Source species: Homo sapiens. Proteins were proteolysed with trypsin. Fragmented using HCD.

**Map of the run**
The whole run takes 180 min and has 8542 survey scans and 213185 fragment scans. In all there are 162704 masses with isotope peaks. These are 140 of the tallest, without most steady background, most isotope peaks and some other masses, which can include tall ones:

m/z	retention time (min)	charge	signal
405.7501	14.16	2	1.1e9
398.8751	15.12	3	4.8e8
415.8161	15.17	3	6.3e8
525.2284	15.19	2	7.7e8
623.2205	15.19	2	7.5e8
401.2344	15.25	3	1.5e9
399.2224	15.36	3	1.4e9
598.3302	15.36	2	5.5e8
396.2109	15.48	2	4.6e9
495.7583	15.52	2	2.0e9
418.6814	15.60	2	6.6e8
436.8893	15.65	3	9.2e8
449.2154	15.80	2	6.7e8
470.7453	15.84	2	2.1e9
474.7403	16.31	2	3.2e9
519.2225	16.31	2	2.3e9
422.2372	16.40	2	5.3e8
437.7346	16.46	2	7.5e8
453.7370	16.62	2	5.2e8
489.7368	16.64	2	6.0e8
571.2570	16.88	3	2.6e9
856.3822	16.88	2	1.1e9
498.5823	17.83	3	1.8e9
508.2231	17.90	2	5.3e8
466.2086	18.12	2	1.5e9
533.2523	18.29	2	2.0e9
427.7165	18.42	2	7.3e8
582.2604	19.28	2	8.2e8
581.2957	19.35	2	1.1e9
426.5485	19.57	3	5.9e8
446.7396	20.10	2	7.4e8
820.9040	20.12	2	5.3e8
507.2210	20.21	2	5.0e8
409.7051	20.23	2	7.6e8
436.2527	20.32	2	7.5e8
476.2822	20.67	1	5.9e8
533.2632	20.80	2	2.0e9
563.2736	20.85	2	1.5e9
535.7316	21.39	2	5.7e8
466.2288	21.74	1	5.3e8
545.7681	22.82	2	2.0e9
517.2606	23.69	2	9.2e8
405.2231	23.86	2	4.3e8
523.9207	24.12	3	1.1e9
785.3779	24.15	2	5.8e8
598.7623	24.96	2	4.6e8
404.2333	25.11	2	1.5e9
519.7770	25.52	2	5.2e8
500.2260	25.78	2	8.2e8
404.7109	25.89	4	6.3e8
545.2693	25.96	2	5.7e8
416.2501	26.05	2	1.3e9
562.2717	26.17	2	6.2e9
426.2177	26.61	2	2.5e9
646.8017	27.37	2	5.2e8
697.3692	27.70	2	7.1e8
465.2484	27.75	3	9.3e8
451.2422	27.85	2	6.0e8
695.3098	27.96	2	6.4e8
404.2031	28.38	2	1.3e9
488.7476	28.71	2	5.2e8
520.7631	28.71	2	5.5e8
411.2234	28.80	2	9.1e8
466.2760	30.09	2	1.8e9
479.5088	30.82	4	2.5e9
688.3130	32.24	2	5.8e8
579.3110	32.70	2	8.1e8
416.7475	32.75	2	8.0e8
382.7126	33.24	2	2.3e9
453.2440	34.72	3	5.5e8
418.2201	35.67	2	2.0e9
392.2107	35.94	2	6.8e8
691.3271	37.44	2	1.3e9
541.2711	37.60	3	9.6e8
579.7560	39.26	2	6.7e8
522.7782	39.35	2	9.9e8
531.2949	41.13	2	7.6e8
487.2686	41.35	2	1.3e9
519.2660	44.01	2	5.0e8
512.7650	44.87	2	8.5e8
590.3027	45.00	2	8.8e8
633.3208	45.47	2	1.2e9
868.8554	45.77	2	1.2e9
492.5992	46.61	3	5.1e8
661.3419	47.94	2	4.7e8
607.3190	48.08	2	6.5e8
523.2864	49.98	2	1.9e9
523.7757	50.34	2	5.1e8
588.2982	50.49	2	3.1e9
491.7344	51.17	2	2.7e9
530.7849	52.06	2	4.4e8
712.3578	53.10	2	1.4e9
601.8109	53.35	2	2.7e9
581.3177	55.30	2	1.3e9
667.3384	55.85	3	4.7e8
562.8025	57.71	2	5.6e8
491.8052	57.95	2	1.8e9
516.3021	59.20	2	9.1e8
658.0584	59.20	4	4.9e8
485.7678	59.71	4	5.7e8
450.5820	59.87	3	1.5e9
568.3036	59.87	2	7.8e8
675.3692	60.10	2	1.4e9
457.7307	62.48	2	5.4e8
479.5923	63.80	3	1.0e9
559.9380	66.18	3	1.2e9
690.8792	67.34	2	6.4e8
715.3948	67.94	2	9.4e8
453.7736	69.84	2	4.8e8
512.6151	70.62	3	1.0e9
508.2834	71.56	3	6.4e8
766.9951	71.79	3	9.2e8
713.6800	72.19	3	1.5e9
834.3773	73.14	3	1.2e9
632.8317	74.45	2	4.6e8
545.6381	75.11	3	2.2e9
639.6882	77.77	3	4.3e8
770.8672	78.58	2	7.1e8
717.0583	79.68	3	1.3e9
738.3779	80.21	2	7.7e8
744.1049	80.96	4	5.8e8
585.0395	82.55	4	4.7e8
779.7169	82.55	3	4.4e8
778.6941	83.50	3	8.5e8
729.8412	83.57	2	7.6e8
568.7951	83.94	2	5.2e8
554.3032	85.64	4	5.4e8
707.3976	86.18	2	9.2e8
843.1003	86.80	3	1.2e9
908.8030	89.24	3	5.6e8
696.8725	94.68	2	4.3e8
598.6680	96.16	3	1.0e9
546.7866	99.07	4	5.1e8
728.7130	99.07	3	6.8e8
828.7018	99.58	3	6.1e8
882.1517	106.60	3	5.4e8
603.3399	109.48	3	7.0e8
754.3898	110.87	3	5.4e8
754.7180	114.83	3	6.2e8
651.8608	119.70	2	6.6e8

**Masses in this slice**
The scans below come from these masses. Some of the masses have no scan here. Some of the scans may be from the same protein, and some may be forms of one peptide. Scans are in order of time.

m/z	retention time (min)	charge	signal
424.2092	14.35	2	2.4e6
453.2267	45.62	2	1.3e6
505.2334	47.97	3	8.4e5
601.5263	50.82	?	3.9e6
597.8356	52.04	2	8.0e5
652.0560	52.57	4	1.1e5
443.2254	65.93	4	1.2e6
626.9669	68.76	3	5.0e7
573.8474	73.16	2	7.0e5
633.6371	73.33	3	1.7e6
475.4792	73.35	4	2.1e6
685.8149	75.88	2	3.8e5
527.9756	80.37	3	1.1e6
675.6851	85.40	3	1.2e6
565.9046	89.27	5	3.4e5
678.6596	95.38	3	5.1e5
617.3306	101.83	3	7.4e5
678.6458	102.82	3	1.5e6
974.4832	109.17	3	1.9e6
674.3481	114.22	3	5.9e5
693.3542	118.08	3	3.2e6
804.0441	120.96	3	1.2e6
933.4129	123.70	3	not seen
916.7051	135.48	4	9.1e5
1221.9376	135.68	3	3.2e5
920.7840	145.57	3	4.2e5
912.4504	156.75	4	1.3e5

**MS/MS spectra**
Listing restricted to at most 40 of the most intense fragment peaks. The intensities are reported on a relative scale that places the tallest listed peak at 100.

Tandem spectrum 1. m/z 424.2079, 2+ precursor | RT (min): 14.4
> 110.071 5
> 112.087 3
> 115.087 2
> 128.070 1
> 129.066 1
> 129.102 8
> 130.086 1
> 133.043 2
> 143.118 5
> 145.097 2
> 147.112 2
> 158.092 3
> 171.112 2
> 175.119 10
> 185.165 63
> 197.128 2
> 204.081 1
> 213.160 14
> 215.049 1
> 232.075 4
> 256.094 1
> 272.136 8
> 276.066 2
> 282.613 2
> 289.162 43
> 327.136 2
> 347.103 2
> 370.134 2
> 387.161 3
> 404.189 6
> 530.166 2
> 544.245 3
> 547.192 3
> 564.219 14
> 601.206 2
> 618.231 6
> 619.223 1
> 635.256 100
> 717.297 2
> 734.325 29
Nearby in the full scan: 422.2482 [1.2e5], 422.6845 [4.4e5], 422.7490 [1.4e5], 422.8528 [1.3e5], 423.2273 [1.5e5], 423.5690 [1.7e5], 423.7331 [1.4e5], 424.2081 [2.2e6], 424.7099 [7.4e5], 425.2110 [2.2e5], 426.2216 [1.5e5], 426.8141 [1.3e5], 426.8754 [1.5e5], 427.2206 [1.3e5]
Best match: IVAC[Carbamidomethyl]DNR
How sure: confident
From: Non-secretory ribonuclease (RNASE2, P10153)
What each peak is:
- imm. R-NH3, 112.087
- imm. C(cam), 133.043
- int(VA-CO), 143.118
- y(1)-NH3, 158.092
- int(VA), 171.112
- y(1), 175.119
- a(2), 185.165
- int(AC[Carbamidomethyl]-CO), 204.081
- b(2), 213.160
- int(AC[Carbamidomethyl]), 232.075
- y(2)-NH3, 272.136
- int(C[Carbamidomethyl]D), 276.066
- y(4)++, 282.613
- y(2), 289.162
- int(AC[Carbamidomethyl]D), 347.103
- y(3)-NH3, 387.161
- y(3), 404.189
- y(4)-NH3, 547.192
- y(4), 564.219
- y(5)-NH3, 618.231
- y(5), 635.256
- y(6)-NH3, 717.297
- y(6), 734.325

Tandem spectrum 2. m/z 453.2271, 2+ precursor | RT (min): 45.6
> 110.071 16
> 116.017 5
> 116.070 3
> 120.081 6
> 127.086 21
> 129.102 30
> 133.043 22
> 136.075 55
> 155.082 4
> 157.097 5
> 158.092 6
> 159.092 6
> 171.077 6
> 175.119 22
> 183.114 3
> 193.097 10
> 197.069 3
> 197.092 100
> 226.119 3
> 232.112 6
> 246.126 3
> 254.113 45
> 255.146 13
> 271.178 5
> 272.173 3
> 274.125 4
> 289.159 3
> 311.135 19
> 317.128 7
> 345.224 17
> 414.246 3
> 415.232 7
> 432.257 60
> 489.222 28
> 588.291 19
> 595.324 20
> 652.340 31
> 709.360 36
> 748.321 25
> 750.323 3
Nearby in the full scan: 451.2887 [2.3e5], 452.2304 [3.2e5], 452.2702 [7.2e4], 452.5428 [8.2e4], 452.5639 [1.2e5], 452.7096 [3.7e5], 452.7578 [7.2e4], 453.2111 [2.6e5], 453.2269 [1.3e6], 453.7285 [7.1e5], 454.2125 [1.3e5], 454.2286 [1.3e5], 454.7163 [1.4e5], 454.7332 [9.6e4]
Best match: VN[Ammonia-loss]GGYSGLR
How sure: likely
From: Mannosyl-oligosaccharide 1,2-alpha-mannosidase IA (MAN1A1, P33908), if the peptide is right
What each peak is:
- imm. Y, 136.075
- y(1)-NH3, 158.092
- y(1), 175.119
- b(2), 197.092
- a(3), 226.119
- b(3), 254.113
- y(2)-NH3, 271.178
- y(5)-H2O++, 289.159
- b(4), 311.135
- y(3), 345.224
- y(4)-H2O, 414.246
- y(4)-NH3, 415.232
- y(4), 432.257
- y(5), 595.324
- y(6), 652.340
- y(7), 709.360

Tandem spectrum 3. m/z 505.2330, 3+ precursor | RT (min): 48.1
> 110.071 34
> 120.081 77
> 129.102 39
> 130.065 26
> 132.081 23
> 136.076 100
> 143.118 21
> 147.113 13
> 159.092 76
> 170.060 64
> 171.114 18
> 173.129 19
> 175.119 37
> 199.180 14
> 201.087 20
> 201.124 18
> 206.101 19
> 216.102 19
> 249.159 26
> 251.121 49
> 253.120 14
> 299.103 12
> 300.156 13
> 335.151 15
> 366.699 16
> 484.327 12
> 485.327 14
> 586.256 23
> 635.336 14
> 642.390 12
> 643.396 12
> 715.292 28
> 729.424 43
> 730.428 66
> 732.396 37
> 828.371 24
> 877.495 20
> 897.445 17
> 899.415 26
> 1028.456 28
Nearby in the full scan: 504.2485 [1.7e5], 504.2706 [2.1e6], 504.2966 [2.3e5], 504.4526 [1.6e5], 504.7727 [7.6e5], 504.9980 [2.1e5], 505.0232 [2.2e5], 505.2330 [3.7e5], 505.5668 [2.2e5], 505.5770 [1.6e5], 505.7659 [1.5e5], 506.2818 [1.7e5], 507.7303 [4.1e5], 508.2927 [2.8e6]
Best match: WEAVEALENHC[Carbamidomethyl]R
How sure: confident
From: Mannosyl-oligosaccharide 1,2-alpha-mannosidase IA (MAN1A1, P33908)
What each peak is:
- imm. H, 110.071
- imm. W, 159.092
- y(1), 175.119
- int(EAV), 300.156
- y(2), 335.151
- y(4), 586.256
- y(5), 715.292
- y(6), 828.371
- y(7), 899.415
- y(8), 1028.456

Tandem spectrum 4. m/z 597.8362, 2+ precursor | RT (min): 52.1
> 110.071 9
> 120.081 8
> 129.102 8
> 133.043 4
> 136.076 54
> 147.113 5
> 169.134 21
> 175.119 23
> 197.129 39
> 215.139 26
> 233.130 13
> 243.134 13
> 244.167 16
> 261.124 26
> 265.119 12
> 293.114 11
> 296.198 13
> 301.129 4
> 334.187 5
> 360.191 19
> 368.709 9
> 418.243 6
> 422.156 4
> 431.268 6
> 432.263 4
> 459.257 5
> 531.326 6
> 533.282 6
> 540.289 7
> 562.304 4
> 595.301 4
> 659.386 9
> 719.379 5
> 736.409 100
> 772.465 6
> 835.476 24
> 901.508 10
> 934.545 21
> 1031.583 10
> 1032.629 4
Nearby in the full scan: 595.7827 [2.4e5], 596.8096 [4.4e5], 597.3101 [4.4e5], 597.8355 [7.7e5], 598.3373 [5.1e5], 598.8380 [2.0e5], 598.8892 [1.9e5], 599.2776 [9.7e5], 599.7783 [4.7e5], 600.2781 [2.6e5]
Best match: YPVVPVHLDR
How sure: confident
From: Non-secretory ribonuclease (RNASE2, P10153)
What each peak is:
- imm. H, 110.071
- imm. Y, 136.076
- int(PV-CO), 169.134
- y(1), 175.119
- int(PV), 197.129
- a(2), 233.130
- b(2), 261.124
- int(PVV), 296.198
- int(PVH), 334.187
- b(3), 360.191
- y(6)++, 368.709
- y(7)++, 418.243
- a(4), 431.268
- b(4), 459.257
- y(4), 540.289
- y(6)-NH3, 719.379
- y(6), 736.409
- y(7), 835.476
- y(8), 934.545

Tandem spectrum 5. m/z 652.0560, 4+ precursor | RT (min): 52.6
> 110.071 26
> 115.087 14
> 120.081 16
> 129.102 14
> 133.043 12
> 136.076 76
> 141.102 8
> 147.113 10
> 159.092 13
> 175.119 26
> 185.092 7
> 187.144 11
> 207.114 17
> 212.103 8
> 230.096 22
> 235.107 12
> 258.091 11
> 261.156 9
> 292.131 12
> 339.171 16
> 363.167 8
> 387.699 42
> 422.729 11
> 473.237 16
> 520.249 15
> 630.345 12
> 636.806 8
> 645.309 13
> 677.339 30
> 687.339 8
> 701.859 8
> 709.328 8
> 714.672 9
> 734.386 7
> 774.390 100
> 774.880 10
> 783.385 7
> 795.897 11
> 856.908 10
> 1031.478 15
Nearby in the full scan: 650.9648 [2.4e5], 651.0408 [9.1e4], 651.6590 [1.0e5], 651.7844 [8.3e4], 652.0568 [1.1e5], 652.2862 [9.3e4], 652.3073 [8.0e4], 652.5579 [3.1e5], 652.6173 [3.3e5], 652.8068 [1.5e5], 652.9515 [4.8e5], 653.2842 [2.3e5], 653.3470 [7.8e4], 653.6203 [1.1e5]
Best match: YAQTPANM[Oxidation]FYIVAC[Carbamidomethyl]DNRDQRR
How sure: probable
From: Non-secretory ribonuclease (RNASE2, P10153)
What each peak is:
- imm. F, 120.081
- imm. C(cam), 133.043
- imm. Y, 136.076
- y(1), 175.119
- a(2), 207.114
- b(2), 235.107
- b(3), 363.167
- y(6)++, 422.729
- y(10)++, 645.309
- y(11)++, 701.859
- y(17)+++, 714.672
- y(12)++, 783.385

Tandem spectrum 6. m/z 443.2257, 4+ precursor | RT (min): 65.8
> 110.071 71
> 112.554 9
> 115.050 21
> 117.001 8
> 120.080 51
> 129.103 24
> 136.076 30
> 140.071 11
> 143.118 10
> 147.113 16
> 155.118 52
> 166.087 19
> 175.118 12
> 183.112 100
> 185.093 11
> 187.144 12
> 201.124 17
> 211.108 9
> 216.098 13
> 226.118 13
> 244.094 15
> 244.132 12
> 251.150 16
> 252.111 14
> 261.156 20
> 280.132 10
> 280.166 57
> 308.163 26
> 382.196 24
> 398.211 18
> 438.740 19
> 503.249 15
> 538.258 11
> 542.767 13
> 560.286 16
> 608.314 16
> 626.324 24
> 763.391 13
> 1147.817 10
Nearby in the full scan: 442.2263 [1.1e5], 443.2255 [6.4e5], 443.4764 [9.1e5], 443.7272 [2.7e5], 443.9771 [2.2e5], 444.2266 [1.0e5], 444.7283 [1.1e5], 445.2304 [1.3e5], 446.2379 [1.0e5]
Best match: D[Dehydrated]LPETLNELHLDHNK
How sure: likely
Alternatives: DLPET[Dehydrated]LNELHLDHNK - unlikely; DLPE[Dehydrated]TLNELHLDHNK - unlikely
Positional isomers that this scan does not fully resolve.
From: Biglycan (BGN, P21810)
What each peak is for the leading candidate:
- imm. H, 110.071
- y(1)-H2O, 129.103
- y(1), 147.113
- a(2), 183.112
- b(2), 211.108
- int(NE-CO), 216.098
- int(NE), 244.094
- y(2)-NH3, 244.132
- int(LH), 251.150
- int(HN), 252.111
- y(2), 261.156
- a(3), 280.166
- b(3), 308.163
- y(6)++, 382.196
- y(3), 398.211
- y(7)++, 438.740
- y(8)++, 503.249
- b(5), 538.258
- y(9)++, 560.286
- y(5)-H2O, 608.314
- y(5), 626.324
- y(6), 763.391

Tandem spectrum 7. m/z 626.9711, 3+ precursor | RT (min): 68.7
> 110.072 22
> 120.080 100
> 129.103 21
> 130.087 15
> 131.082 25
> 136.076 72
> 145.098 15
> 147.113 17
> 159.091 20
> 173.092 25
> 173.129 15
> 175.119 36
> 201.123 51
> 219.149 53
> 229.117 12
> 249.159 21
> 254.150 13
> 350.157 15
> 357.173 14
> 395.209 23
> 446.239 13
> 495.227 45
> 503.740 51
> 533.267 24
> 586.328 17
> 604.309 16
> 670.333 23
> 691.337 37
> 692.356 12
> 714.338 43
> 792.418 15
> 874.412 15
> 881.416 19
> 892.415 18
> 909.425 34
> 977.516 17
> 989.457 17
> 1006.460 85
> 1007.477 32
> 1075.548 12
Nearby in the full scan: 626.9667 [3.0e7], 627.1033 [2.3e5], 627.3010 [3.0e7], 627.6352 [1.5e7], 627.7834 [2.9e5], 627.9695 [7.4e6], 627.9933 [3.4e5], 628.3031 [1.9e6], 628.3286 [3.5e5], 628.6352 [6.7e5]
Best match: no peptide assigned

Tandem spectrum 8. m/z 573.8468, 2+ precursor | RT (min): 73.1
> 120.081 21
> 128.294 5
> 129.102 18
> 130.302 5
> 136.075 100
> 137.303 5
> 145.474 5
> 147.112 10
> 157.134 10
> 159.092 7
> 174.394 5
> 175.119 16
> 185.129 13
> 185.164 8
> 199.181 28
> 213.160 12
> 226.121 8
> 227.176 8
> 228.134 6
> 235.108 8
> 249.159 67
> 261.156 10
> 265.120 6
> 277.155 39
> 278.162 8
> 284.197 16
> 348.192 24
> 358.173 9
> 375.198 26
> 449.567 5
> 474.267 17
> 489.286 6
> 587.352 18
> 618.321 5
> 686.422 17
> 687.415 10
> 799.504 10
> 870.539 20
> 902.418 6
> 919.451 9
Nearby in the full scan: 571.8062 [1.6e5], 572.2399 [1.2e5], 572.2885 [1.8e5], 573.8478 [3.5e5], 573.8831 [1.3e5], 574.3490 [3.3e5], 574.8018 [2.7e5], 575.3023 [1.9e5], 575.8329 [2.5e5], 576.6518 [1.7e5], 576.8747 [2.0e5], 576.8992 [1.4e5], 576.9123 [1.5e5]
Best match: LYALVLVNNK
How sure: confident
From: Biglycan (BGN, P21810)
What each peak is:
- y(1)-H2O, 129.102
- imm. Y, 136.075
- y(1), 147.112
- int(AL-CO), 157.134
- int(AL), 185.129
- int(LV-CO), 185.164
- int(LV), 213.160
- int(YA), 235.108
- a(2), 249.159
- y(2), 261.156
- b(2), 277.155
- int(ALV), 284.197
- b(3), 348.192
- y(3)-NH3, 358.173
- y(3), 375.198
- y(4), 474.267
- y(5), 587.352
- y(6), 686.422
- y(7), 799.504
- y(8), 870.539

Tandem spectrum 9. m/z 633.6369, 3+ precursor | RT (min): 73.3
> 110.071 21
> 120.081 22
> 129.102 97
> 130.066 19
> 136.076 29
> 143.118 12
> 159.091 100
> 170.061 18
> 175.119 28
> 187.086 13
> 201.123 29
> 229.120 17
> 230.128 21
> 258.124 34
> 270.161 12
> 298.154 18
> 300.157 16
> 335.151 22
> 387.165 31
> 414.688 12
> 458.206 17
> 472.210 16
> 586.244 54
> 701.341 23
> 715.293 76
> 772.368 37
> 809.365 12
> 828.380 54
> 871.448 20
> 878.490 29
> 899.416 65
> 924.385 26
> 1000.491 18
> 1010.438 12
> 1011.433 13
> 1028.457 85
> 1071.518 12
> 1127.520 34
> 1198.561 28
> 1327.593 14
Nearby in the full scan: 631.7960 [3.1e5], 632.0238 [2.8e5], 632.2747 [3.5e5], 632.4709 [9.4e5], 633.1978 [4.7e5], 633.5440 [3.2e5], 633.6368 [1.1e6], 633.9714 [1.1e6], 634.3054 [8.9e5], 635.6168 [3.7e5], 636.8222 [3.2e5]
Relative to scan 3, this peptide measures about 385.21 Da heavier. Shared peaks include scan 3's y(1), y(2), y(4), y(5), y(6), y(7) and y(8).
Best match: KWAWEAVEALENHC[Carbamidomethyl]R
How sure: confident
From: Mannosyl-oligosaccharide 1,2-alpha-mannosidase IA (MAN1A1, P33908)
What each peak is:
- imm. H, 110.071
- imm. W, 159.091
- y(1), 175.119
- int(VE-CO), 201.123
- int(VE), 229.120
- int(WA-CO), 230.128
- int(WA), 258.124
- b(2)-NH3, 298.154
- int(EAV), 300.157
- y(2), 335.151
- int(AWE), 387.165
- y(6)++, 414.688
- int(AWEA), 458.206
- y(3), 472.210
- y(4), 586.244
- b(5), 701.341
- y(5), 715.293
- b(6), 772.368
- y(6), 828.380
- b(7), 871.448
- y(7), 899.416
- b(8), 1000.491
- y(8)-H2O, 1010.438
- y(8)-NH3, 1011.433
- y(8), 1028.457
- b(9), 1071.518
- y(9), 1127.520
- y(10), 1198.561
- y(11), 1327.593

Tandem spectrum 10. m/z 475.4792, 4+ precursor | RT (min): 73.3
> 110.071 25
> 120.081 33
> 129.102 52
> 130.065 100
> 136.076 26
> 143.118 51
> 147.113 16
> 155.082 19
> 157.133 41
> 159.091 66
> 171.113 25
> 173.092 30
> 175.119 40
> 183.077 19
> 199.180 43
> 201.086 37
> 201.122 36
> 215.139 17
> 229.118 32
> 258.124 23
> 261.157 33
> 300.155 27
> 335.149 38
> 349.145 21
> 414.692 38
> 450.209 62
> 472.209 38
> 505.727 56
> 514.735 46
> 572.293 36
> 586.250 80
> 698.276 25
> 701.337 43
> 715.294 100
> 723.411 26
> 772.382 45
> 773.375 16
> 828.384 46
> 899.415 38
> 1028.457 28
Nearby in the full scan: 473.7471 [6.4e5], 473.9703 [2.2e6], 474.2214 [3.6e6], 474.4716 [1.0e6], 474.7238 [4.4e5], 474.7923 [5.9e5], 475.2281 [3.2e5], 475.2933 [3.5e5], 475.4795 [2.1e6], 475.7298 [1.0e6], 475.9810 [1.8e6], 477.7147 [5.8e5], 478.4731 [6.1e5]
Same neutral mass as scan 9, in a different charge state and at about the same time. The peaks in common include that scan's y(2), y(3), y(4), y(5), y(6), y(6)++, y(7) and y(8).
Best match: KWAWEAVEALENHC[Carbamidomethyl]R
How sure: confident
From: Mannosyl-oligosaccharide 1,2-alpha-mannosidase IA (MAN1A1, P33908)
What each peak is:
- imm. H, 110.071
- int(AV-CO), 143.118
- imm. W, 159.091
- int(AV), 171.113
- int(EA-CO), 173.092
- y(1), 175.119
- int(EA-H2O), 183.077
- int(EA), 201.086
- int(VE-CO), 201.122
- int(VE), 229.118
- int(WA), 258.124
- int(EAV), 300.155
- y(2), 335.149
- y(5)-H2O++, 349.145
- y(6)++, 414.692
- y(7)++, 450.209
- y(3), 472.209
- y(8)-H2O++, 505.727
- y(8)++, 514.735
- b(4), 572.293
- y(4), 586.250
- b(5), 701.337
- y(5), 715.294
- b(6), 772.382
- y(6), 828.384
- y(7), 899.415
- y(8), 1028.457

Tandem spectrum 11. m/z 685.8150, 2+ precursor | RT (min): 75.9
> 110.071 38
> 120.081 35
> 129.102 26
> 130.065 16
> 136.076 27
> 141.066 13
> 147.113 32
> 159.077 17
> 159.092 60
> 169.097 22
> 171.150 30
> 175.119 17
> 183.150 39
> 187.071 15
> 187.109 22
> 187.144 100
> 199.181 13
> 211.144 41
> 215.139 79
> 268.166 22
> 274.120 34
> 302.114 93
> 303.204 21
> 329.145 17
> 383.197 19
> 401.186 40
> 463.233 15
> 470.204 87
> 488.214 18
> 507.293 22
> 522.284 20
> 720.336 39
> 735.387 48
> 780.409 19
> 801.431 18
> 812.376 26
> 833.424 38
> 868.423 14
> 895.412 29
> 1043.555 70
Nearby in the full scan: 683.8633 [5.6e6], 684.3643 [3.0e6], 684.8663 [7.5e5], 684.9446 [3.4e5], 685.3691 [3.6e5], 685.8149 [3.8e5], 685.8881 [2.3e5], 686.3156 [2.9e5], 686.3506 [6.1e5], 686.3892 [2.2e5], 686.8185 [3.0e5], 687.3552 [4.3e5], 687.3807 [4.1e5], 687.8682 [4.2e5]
Best match: VNDFC[Carbamidomethyl]PMGFGVK
How sure: confident
From: Biglycan (BGN, P21810)
What each peak is:
- imm. F, 120.081
- y(1)-H2O, 129.102
- y(1), 147.113
- y(3), 303.204
- b(3), 329.145
- y(5), 507.293
- y(7), 735.387
- y(8), 895.412

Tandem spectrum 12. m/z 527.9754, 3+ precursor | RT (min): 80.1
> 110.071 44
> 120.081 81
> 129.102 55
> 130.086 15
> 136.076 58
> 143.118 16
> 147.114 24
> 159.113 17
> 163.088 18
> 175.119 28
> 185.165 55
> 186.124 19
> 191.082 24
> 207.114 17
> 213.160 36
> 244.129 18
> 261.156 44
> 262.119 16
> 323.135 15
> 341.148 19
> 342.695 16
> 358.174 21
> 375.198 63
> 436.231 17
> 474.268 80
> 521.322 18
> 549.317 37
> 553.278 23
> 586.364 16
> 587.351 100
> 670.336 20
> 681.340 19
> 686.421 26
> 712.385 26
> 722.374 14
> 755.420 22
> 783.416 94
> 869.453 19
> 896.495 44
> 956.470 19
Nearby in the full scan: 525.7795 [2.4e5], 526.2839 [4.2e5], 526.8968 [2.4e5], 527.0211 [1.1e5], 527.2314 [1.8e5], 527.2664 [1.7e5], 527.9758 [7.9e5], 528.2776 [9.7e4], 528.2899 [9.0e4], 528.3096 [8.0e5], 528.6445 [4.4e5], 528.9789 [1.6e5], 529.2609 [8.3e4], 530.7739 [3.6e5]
Compared with scan 8, the neutral mass is about 435.23 Da heavier. Recurring here: scan 8's y(1), y(2), y(3), y(4), y(5) and y(6). Shifted by that mass: scan 8's b(2) to 712.385 (b(6) here), b(3) to 783.416 (b(7) here).
Best match: GLQHLYALVLVNNK
How sure: confident
From: Biglycan (BGN, P21810)
What each peak is:
- imm. H, 110.071
- y(1)-H2O, 129.102
- y(1)-NH3, 130.086
- imm. Y, 136.076
- a(2), 143.118
- y(1), 147.114
- int(LV-CO), 185.165
- int(LV), 213.160
- y(2)-NH3, 244.129
- y(2), 261.156
- y(3)-NH3, 358.174
- y(3), 375.198
- b(4), 436.231
- y(4), 474.268
- a(5), 521.322
- b(5), 549.317
- y(5), 587.351
- y(6), 686.421
- b(6), 712.385
- a(7), 755.420
- b(7), 783.416
- b(8), 896.495

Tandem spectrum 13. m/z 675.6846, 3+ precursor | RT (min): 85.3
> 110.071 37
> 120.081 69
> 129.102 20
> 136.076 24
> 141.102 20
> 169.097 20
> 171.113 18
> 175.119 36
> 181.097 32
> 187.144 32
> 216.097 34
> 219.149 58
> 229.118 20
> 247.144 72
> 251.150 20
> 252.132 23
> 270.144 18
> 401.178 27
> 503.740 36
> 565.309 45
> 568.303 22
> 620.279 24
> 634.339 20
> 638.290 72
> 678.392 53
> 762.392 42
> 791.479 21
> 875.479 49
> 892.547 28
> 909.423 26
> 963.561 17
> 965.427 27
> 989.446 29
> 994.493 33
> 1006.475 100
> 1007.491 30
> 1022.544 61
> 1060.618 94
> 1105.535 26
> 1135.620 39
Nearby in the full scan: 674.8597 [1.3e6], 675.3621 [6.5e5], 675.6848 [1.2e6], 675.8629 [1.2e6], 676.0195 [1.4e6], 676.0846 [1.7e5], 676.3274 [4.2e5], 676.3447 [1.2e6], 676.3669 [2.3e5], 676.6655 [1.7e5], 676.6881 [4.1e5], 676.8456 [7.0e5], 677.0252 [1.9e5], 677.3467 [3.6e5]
Best match: HLNASN[Deamidated]PTEPATIIFTAAR
How sure: possible
Alternatives: HLN[Deamidated]ASNPTEPATIIFTAAR - unlikely
Positional isomers that this scan does not fully resolve.
From: Torsin-1A-interacting protein 2 (TOR1AIP2, Q8NFQ8)
What each peak is for the leading candidate:
- imm. H, 110.071
- imm. F, 120.081
- y(1), 175.119
- b(2), 251.150
- int(PAT-H2O), 252.132
- int(PAT), 270.144
- y(5), 565.309
- b(6)-H2O, 620.279
- b(6), 638.290
- y(6), 678.392
- y(7), 791.479
- y(9), 963.561
- b(9), 965.427
- y(10), 1060.618

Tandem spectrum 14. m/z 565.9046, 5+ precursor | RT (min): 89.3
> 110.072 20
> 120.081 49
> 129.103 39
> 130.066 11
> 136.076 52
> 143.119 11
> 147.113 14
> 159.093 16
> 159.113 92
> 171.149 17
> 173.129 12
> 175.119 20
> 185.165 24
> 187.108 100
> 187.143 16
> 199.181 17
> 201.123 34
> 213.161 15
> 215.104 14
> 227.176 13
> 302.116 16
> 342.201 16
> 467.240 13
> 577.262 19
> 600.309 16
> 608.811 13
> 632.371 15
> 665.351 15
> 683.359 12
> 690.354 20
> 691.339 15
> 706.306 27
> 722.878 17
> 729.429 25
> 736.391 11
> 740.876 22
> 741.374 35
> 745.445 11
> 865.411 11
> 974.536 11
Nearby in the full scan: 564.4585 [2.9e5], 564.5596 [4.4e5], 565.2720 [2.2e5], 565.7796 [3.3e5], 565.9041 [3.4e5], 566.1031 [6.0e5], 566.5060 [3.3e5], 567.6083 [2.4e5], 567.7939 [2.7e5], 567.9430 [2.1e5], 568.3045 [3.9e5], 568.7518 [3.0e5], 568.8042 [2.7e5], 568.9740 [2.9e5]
Best match: SVPKEISPDTTLLDLQNNDISELRK
How sure: probable
From: Biglycan (BGN, P21810)
What each peak is:
- y(1)-H2O, 129.103
- y(1), 147.113
- a(2), 159.113
- b(2), 187.108
- int(LLD), 342.201
- y(10)-NH3++, 600.309
- y(10)++, 608.811
- y(5), 632.371
- y(11)++, 665.351
- y(12)++, 722.878
- y(6), 745.445
- y(8), 974.536

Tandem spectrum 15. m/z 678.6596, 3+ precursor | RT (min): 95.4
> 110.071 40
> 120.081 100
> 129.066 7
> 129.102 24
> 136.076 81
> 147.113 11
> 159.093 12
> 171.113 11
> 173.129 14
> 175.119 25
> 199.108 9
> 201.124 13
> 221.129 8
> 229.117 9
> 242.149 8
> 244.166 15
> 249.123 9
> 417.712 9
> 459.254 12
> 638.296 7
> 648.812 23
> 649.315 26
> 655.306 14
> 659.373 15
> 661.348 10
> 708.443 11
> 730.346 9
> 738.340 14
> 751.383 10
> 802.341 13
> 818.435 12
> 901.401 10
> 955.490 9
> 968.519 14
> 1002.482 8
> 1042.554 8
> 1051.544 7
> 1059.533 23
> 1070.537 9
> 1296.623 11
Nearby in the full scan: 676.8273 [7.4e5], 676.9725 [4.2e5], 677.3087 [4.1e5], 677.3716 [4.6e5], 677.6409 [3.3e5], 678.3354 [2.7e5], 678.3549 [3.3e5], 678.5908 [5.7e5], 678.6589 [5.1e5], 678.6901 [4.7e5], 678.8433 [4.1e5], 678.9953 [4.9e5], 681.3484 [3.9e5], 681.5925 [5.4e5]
Best match: ILRPEVMETYM[Oxidation]YMWR
How sure: probable
From: Mannosyl-oligosaccharide 1,2-alpha-mannosidase IA (MAN1A1, P33908)
What each peak is:
- imm. Y, 136.076
- imm. W, 159.093
- y(1), 175.119
- y(4), 655.306
- b(6), 708.443
- y(5)-CH4SO, 738.340
- y(5), 802.341
- y(6)-CH4SO, 901.401
- b(8), 968.519

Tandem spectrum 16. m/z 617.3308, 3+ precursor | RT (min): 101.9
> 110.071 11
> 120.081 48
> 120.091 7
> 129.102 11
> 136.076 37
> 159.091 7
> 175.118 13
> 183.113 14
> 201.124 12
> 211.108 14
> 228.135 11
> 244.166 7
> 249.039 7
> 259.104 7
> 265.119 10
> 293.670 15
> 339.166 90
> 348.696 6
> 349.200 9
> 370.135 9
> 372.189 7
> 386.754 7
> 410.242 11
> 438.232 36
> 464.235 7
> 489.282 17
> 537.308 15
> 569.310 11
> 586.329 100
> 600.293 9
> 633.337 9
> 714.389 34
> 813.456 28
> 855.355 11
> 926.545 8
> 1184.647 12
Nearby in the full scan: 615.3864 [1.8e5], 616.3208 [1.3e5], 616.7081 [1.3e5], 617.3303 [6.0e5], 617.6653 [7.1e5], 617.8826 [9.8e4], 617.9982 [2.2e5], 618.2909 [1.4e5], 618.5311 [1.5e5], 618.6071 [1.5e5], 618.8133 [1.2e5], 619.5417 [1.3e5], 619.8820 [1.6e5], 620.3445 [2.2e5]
Best match: no peptide assigned

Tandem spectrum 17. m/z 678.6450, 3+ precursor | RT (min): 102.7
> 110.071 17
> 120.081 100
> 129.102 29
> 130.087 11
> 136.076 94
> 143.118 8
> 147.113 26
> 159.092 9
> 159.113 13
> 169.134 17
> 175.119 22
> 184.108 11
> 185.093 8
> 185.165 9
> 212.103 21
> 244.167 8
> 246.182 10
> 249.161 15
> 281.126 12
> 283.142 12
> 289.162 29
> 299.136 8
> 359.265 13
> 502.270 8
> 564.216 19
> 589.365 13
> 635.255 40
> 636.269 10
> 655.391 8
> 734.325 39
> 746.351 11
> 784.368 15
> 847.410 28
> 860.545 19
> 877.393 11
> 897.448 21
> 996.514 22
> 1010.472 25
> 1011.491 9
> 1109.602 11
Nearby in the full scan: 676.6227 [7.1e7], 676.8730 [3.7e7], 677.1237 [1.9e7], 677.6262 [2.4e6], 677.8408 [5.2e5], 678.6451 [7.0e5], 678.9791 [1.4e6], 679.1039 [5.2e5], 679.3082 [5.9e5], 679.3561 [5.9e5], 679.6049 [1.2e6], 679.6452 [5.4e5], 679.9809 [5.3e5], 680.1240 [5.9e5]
Relative to scan 1, this peptide measures about 1186.51 Da heavier. The peaks in common include scan 1's y(1), y(2), y(4), y(5) and y(6).
Best match: YAQTPANMFYIVAC[Carbamidomethyl]DNR
How sure: confident
From: Non-secretory ribonuclease (RNASE2, P10153)
What each peak is:
- imm. F, 120.081
- imm. Y, 136.076
- y(1), 175.119
- int(PAN), 283.142
- y(2), 289.162
- y(4), 564.216
- y(5), 635.255
- y(6), 734.325
- b(7), 746.351
- y(7), 847.410
- b(8), 877.393
- y(8), 1010.472

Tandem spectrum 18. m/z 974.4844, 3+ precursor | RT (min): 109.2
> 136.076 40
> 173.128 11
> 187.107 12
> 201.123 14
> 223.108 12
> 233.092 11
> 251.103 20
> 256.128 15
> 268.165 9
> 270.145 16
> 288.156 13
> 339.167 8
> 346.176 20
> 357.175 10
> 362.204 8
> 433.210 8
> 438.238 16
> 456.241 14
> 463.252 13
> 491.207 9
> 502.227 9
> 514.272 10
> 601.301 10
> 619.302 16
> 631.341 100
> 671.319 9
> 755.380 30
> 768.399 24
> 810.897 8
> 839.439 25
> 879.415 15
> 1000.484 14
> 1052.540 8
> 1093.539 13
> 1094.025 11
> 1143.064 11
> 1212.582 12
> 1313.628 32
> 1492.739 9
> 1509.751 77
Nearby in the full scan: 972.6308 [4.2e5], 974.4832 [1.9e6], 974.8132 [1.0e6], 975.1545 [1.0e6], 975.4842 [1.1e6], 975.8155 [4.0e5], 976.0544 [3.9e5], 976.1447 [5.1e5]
Best match: unknown

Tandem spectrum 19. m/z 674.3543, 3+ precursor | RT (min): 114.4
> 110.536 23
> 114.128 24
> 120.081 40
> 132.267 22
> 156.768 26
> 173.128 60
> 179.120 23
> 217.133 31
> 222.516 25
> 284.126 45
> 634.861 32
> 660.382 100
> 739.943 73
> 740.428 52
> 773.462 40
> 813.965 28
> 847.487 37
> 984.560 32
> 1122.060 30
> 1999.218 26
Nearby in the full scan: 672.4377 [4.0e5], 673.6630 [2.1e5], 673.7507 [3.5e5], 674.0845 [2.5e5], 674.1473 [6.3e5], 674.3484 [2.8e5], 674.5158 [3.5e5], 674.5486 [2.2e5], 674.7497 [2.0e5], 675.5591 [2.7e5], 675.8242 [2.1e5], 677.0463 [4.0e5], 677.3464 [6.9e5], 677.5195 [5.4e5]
Best match: not identified

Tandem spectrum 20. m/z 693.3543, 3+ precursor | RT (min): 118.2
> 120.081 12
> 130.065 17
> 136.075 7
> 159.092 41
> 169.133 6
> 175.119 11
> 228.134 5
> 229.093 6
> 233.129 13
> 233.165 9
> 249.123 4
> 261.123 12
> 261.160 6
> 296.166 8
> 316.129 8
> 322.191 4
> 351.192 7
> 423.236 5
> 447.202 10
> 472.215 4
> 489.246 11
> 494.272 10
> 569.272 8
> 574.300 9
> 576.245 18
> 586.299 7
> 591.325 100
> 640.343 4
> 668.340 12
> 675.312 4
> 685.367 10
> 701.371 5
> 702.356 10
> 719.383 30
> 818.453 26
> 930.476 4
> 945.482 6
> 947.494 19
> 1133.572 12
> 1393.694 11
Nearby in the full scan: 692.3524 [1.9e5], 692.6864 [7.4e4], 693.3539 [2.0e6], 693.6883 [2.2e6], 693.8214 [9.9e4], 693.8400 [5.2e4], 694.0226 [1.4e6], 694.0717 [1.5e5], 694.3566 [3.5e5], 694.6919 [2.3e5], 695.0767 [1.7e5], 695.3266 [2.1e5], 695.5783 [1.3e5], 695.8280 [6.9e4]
Best match: LFNNPVPYWEVQPATFR
How sure: confident
From: Biglycan (BGN, P21810)
What each peak is:
- imm. F, 120.081
- imm. Y, 136.075
- imm. W, 159.092
- y(1), 175.119
- int(VQ), 228.134
- int(NN), 229.093
- int(PY-CO), 233.129
- a(2), 233.165
- int(TF), 249.123
- int(PY), 261.123
- b(2), 261.160
- y(5)++, 296.166
- int(WE), 316.129
- y(2), 322.191
- y(6)-H2O++, 351.192
- y(3), 423.236
- int(PYW), 447.202
- b(4)-NH3, 472.215
- b(4), 489.246
- y(4), 494.272
- b(5)-NH3, 569.272
- y(5)-NH3, 574.300
- int(PYWE), 576.245
- b(5), 586.299
- y(5), 591.325
- b(6)-NH3, 668.340
- int(PYWEV), 675.312
- b(6), 685.367
- y(6)-H2O, 701.371
- y(6)-NH3, 702.356
- y(6), 719.383
- y(7), 818.453
- y(8)-NH3, 930.476
- b(8), 945.482
- y(8), 947.494
- y(9), 1133.572
- y(11), 1393.694

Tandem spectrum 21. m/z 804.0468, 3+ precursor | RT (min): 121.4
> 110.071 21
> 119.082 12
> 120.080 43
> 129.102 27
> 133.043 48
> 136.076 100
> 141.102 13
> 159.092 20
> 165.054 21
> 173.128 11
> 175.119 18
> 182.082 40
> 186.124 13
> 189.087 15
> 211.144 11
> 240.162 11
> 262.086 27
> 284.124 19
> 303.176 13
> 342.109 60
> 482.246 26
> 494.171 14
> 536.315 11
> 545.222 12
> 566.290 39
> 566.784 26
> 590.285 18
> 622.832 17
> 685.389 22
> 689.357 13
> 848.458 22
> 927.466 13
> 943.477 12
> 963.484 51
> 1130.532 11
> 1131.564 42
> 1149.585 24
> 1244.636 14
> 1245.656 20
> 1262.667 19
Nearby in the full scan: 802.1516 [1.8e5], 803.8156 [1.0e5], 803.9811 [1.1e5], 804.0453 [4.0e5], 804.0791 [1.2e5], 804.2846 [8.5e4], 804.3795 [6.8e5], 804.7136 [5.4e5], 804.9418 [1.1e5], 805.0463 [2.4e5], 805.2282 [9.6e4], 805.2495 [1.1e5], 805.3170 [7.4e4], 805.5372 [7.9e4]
Best match: STGKPTLYN[Deamidated]VSLIMSDTASTC[Carbamidomethyl]Y
How sure: probable
What each peak is:
- imm. C(cam), 133.043
- imm. Y, 136.076
- y(1), 182.082
- int(GK), 186.124
- b(2), 189.087
- int(TC[Carbamidomethyl]), 262.086
- y(2), 342.109
- b(9)++, 482.246
- b(11)-H2O++, 566.290
- b(11)-NH3++, 566.784
- int(PTLYN[Deamidated]), 590.285
- b(12)-H2O++, 622.832
- b(7), 685.389
- int(PTLYN[Deamidated]V), 689.357
- b(8), 848.458
- b(9), 963.484
- b(11)-H2O, 1131.564
- b(11), 1149.585
- b(12)-NH3, 1245.656
- b(12), 1262.667

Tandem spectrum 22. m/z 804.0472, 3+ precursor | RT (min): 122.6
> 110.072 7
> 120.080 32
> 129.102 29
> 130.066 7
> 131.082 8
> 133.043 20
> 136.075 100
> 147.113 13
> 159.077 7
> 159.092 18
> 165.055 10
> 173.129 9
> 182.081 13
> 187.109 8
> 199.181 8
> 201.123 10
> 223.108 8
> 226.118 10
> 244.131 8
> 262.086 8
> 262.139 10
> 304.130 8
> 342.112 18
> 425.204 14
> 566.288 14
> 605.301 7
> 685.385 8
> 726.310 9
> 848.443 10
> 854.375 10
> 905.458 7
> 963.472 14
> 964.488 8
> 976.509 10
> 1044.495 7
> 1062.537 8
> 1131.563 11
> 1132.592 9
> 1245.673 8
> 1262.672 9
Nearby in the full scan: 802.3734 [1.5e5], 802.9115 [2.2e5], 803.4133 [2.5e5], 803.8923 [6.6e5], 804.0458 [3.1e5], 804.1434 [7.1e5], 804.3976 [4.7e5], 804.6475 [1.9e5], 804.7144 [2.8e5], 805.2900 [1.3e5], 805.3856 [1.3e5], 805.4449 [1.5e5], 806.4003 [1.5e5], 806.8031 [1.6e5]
The same precursor as scan 21. Recurring here: that scan's b(7), b(8), b(9), b(12), y(1) and y(2).
Best match: STGKPTLYN[Deamidated]VSLIMSDTASTC[Carbamidomethyl]Y
How sure: probable
What each peak is:
- imm. C(cam), 133.043
- imm. Y, 136.075
- y(1), 182.081
- y(2), 342.112
- b(11)-H2O++, 566.288
- b(7), 685.385
- b(8), 848.443
- b(17)++, 905.458
- b(9), 963.472
- b(10), 1062.537
- b(11)-H2O, 1131.563
- b(12), 1262.672

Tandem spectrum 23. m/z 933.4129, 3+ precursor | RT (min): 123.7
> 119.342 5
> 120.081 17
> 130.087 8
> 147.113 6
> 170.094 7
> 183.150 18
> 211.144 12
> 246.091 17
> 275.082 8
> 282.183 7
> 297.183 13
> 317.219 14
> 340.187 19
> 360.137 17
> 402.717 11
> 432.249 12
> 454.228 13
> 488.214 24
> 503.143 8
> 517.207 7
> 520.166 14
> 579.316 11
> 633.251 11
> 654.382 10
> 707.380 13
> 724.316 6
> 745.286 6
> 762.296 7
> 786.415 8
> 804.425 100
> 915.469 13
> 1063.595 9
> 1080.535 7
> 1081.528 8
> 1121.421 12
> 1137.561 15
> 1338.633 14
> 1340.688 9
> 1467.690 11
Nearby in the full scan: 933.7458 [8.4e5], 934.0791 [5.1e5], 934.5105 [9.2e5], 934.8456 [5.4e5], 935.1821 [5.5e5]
Best match: NMNC[Carbamidomethyl]IEMGGNPLENSGFEPGAFDGLK
How sure: confident
From: Biglycan (BGN, P21810)
What each peak is:
- imm. F, 120.081
- y(1)-NH3, 130.087
- y(1), 147.113
- int(PL-CO), 183.150
- int(PL), 211.144
- b(2), 246.091
- int(NC[Carbamidomethyl]), 275.082
- y(3), 317.219
- int(PLE), 340.187
- b(3), 360.137
- y(8)++, 402.717
- y(4), 432.249
- int(NPLE), 454.228
- int(PGAFD), 488.214
- b(4)-NH3, 503.143
- int(NC[Carbamidomethyl]IE), 517.207
- b(4), 520.166
- y(5), 579.316
- b(5), 633.251
- y(7), 707.380
- b(6), 762.296
- y(8)-H2O, 786.415
- y(8), 804.425
- y(9)-H2O, 915.469
- y(10), 1080.535
- y(10) isotope, 1081.528
- b(10), 1121.421
- y(11), 1137.561
- y(13), 1338.633
- y(14), 1467.690

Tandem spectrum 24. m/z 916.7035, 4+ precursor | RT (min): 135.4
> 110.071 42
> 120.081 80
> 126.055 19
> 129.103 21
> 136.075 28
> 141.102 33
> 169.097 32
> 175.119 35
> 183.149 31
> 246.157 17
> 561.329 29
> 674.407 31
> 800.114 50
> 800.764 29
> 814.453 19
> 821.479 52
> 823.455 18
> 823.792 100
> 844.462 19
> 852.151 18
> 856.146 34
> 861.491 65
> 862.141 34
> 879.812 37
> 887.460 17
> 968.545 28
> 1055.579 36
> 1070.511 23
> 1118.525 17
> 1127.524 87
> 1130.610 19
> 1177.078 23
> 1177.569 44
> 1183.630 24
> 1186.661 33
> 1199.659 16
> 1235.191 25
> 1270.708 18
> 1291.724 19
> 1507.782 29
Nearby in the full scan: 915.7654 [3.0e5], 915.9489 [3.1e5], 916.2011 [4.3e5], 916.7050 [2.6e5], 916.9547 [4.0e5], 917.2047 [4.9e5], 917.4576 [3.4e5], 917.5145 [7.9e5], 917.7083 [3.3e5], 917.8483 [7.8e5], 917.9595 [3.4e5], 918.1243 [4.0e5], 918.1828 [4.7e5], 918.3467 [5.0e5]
Best match: VNGGYSGLRDVYLLHESYDDVQQSFFLAETLK
How sure: probable
From: Mannosyl-oligosaccharide 1,2-alpha-mannosidase IA (MAN1A1, P33908)
What each peak is:
- imm. H, 110.071
- imm. F, 120.081
- y(1)-H2O, 129.103
- imm. Y, 136.075
- y(5), 561.329
- y(6), 674.407
- y(7), 821.479
- b(16)++, 887.460
- y(8), 968.545
- y(9), 1055.579
- y(18)-NH3++, 1070.511
- b(20)-H2O++, 1118.525
- b(20)++, 1127.524
- b(21)++, 1177.078
- b(21)++ isotope, 1177.569
- y(10), 1183.630
- b(14), 1507.782

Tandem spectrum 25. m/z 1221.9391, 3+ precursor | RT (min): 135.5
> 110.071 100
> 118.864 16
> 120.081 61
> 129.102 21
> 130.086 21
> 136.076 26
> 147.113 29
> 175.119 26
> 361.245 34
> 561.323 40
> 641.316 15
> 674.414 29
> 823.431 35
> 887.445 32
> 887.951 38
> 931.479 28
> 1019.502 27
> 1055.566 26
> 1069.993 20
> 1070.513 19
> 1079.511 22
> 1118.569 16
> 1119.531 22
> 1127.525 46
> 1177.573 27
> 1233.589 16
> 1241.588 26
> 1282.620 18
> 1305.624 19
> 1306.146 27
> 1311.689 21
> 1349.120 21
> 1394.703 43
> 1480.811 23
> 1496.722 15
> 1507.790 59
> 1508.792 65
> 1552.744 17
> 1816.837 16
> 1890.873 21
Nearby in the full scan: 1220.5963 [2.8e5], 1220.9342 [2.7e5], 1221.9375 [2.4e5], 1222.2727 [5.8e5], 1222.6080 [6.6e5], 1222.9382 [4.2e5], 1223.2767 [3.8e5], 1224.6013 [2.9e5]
The same neutral mass as scan 24, at another charge and at about the same time. The peaks in common include that scan's b(14), b(16)++, b(20)++, y(5), y(6) and y(9).
Best match: VNGGYSGLRDVYLLHESYDDVQQSFFLAETLK
How sure: probable
From: Mannosyl-oligosaccharide 1,2-alpha-mannosidase IA (MAN1A1, P33908)
What each peak is:
- imm. H, 110.071
- imm. F, 120.081
- y(1)-H2O, 129.102
- y(1)-NH3, 130.086
- imm. Y, 136.076
- y(1), 147.113
- y(3), 361.245
- y(5), 561.323
- b(12)++, 641.316
- y(6), 674.414
- b(16)++, 887.445
- b(16)++ isotope, 887.951
- b(10), 1019.502
- y(9), 1055.566
- b(19)++, 1069.993
- y(18)-NH3++, 1070.513
- b(11), 1118.569
- b(20)++, 1127.525
- y(11), 1311.689
- b(13), 1394.703
- b(14), 1507.790
- b(14) isotope, 1508.792

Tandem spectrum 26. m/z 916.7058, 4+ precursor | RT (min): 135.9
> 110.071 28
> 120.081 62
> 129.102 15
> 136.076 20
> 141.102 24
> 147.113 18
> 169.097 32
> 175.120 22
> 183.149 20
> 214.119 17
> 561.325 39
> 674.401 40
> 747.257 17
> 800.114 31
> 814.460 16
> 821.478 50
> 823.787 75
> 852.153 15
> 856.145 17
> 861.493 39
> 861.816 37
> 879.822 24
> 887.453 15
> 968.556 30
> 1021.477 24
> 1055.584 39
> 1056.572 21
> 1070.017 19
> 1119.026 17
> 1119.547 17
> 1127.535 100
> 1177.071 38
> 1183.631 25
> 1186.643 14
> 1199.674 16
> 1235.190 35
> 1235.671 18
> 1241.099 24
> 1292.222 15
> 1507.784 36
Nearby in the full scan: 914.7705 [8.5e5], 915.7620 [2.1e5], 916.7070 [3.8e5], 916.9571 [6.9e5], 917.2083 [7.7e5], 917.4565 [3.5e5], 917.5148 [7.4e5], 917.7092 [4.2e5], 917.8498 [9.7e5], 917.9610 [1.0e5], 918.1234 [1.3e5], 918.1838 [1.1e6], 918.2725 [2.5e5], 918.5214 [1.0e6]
The same neutral mass as scan 25, in a different charge state and at about the same time. Recurring here: scan 25's b(14), b(16)++, b(20)++, y(1), y(5), y(6) and y(9).
Best match: VNGGYSGLRDVYLLHESYDDVQQSFFLAETLK
How sure: probable
From: Mannosyl-oligosaccharide 1,2-alpha-mannosidase IA (MAN1A1, P33908)
What each peak is:
- imm. H, 110.071
- imm. F, 120.081
- y(1)-H2O, 129.102
- imm. Y, 136.076
- y(1), 147.113
- b(2), 214.119
- y(5), 561.325
- y(6), 674.401
- y(7), 821.478
- b(16)++, 887.453
- y(8), 968.556
- y(9), 1055.584
- b(19)++, 1070.017
- b(20)-NH3++, 1119.026
- b(20)++, 1127.535
- b(21)++, 1177.071
- y(10), 1183.631
- b(22)++, 1241.099
- b(14), 1507.784

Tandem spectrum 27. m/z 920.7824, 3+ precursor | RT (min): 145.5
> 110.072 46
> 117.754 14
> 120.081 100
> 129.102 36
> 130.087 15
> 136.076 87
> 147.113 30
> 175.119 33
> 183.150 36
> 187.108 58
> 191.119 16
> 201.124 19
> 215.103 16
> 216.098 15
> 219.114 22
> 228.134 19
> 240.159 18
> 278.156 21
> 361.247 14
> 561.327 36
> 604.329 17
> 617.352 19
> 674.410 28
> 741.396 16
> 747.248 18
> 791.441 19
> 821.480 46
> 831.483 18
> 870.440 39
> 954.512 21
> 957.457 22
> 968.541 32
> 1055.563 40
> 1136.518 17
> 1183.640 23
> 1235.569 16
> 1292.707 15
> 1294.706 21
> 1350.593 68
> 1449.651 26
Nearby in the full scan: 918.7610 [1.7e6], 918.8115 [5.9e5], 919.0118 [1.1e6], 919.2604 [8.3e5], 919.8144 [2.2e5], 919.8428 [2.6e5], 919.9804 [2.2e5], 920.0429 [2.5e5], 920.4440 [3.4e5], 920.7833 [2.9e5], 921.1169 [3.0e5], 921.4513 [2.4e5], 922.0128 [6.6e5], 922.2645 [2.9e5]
Compared with scan 24, the neutral mass is about 903.46 Da lighter. The peaks in common include scan 24's y(5), y(6), y(7), y(8), y(9) and y(10). Moved by the same mass: that scan's b(14) to 604.329 (b(5) here).
Best match: DVYLLHESYDDVQQSFFLAETLK
How sure: confident
From: Mannosyl-oligosaccharide 1,2-alpha-mannosidase IA (MAN1A1, P33908)
What each peak is:
- imm. H, 110.072
- imm. F, 120.081
- y(1)-H2O, 129.102
- y(1)-NH3, 130.087
- imm. Y, 136.076
- y(1), 147.113
- a(2), 187.108
- b(2), 215.103
- int(QS), 216.098
- int(VQ), 228.134
- y(3), 361.247
- y(5), 561.327
- b(5), 604.329
- y(6), 674.410
- b(6), 741.396
- y(7), 821.480
- b(7), 870.440
- b(8), 957.457
- y(8), 968.541
- y(9), 1055.563
- y(10), 1183.640
- b(10), 1235.569
- b(11), 1350.593
- b(12), 1449.651

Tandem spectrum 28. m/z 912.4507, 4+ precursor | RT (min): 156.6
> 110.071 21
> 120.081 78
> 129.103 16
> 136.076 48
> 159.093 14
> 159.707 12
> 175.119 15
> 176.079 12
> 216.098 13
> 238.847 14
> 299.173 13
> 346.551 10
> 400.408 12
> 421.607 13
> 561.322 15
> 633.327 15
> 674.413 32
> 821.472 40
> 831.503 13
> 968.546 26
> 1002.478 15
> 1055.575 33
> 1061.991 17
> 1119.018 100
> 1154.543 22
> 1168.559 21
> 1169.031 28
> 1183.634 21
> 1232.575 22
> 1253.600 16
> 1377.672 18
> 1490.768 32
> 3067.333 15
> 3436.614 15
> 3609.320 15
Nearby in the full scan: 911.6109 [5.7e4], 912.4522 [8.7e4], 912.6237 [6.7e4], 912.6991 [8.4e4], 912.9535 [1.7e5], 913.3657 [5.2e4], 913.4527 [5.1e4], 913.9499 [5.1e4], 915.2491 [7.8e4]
Best match: VN[Ammonia-loss]GGYSGLRDVYLLHESYDDVQQSFFLAETLK
How sure: unlikely
From: Mannosyl-oligosaccharide 1,2-alpha-mannosidase IA (MAN1A1, P33908), if the peptide is right
What each peak is:
- imm. H, 110.071
- imm. F, 120.081
- y(1)-H2O, 129.103
- imm. Y, 136.076
- int(QS), 216.098
- y(5), 561.322
- y(6), 674.413
- y(7), 821.472
- y(8), 968.546
- b(10), 1002.478
- y(9), 1055.575
- b(20)++, 1119.018
- b(21)++, 1168.559
- y(10), 1183.634
- b(22)++, 1232.575
- b(13), 1377.672
- b(14), 1490.768

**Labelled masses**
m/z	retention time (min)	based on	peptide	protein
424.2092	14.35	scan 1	IVAC[Carbamidomethyl]DNR	RNASE2
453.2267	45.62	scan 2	VN[Ammonia-loss]GGYSGLR (uncertain)	MAN1A1, if the peptide is right
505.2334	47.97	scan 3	WEAVEALENHC[Carbamidomethyl]R	MAN1A1
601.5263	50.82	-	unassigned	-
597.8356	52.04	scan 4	YPVVPVHLDR	RNASE2
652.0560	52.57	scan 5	YAQTPANM[Oxidation]FYIVAC[Carbamidomethyl]DNRDQRR	RNASE2
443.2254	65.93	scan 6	D[Dehydrated]LPETLNELHLDHNK (site uncertain)	BGN
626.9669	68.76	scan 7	unassigned	-
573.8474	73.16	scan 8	LYALVLVNNK	BGN
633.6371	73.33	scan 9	KWAWEAVEALENHC[Carbamidomethyl]R	MAN1A1
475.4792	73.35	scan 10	KWAWEAVEALENHC[Carbamidomethyl]R	MAN1A1
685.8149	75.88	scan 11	VNDFC[Carbamidomethyl]PMGFGVK	BGN
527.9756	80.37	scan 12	GLQHLYALVLVNNK	BGN
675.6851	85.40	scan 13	HLNASN[Deamidated]PTEPATIIFTAAR (site uncertain)	TOR1AIP2
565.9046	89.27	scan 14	SVPKEISPDTTLLDLQNNDISELRK	BGN
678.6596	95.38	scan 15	ILRPEVMETYM[Oxidation]YMWR	MAN1A1
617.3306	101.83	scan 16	unassigned	-
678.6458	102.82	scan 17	YAQTPANMFYIVAC[Carbamidomethyl]DNR	RNASE2
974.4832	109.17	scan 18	unassigned	-
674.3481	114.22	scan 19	unassigned	-
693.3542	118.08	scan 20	LFNNPVPYWEVQPATFR	BGN
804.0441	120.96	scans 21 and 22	STGKPTLYN[Deamidated]VSLIMSDTASTC[Carbamidomethyl]Y	-
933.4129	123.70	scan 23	NMNC[Carbamidomethyl]IEMGGNPLENSGFEPGAFDGLK	BGN
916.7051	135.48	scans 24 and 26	VNGGYSGLRDVYLLHESYDDVQQSFFLAETLK	MAN1A1
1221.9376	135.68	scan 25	VNGGYSGLRDVYLLHESYDDVQQSFFLAETLK	MAN1A1
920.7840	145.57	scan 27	DVYLLHESYDDVQQSFFLAETLK	MAN1A1
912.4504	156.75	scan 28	VN[Ammonia-loss]GGYSGLRDVYLLHESYDDVQQSFFLAETLK (only a guess)	MAN1A1, if the peptide is right

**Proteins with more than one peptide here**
- Scans 1, 4, 5 and 17: 4 peptides of Non-secretory ribonuclease (RNASE2, P10153). These scans cover residues 125-145 and 150-159 of its 161 residues.
- Scans 3, 9, 10, 15, 24, 25, 26 and 27: 5 peptides of Mannosyl-oligosaccharide 1,2-alpha-mannosidase IA (MAN1A1, P33908). These scans cover residues 543-557 and 566-612 of its 653 residues. Scans 2 and 28 may belong here too.
- Scans 6, 8, 11, 12, 14, 20 and 23: 7 peptides of Biglycan (BGN, P21810). These scans cover residues 83-107, 112-125, 184-209, 226-240, 317-328 and 337-353 of its 368 residues.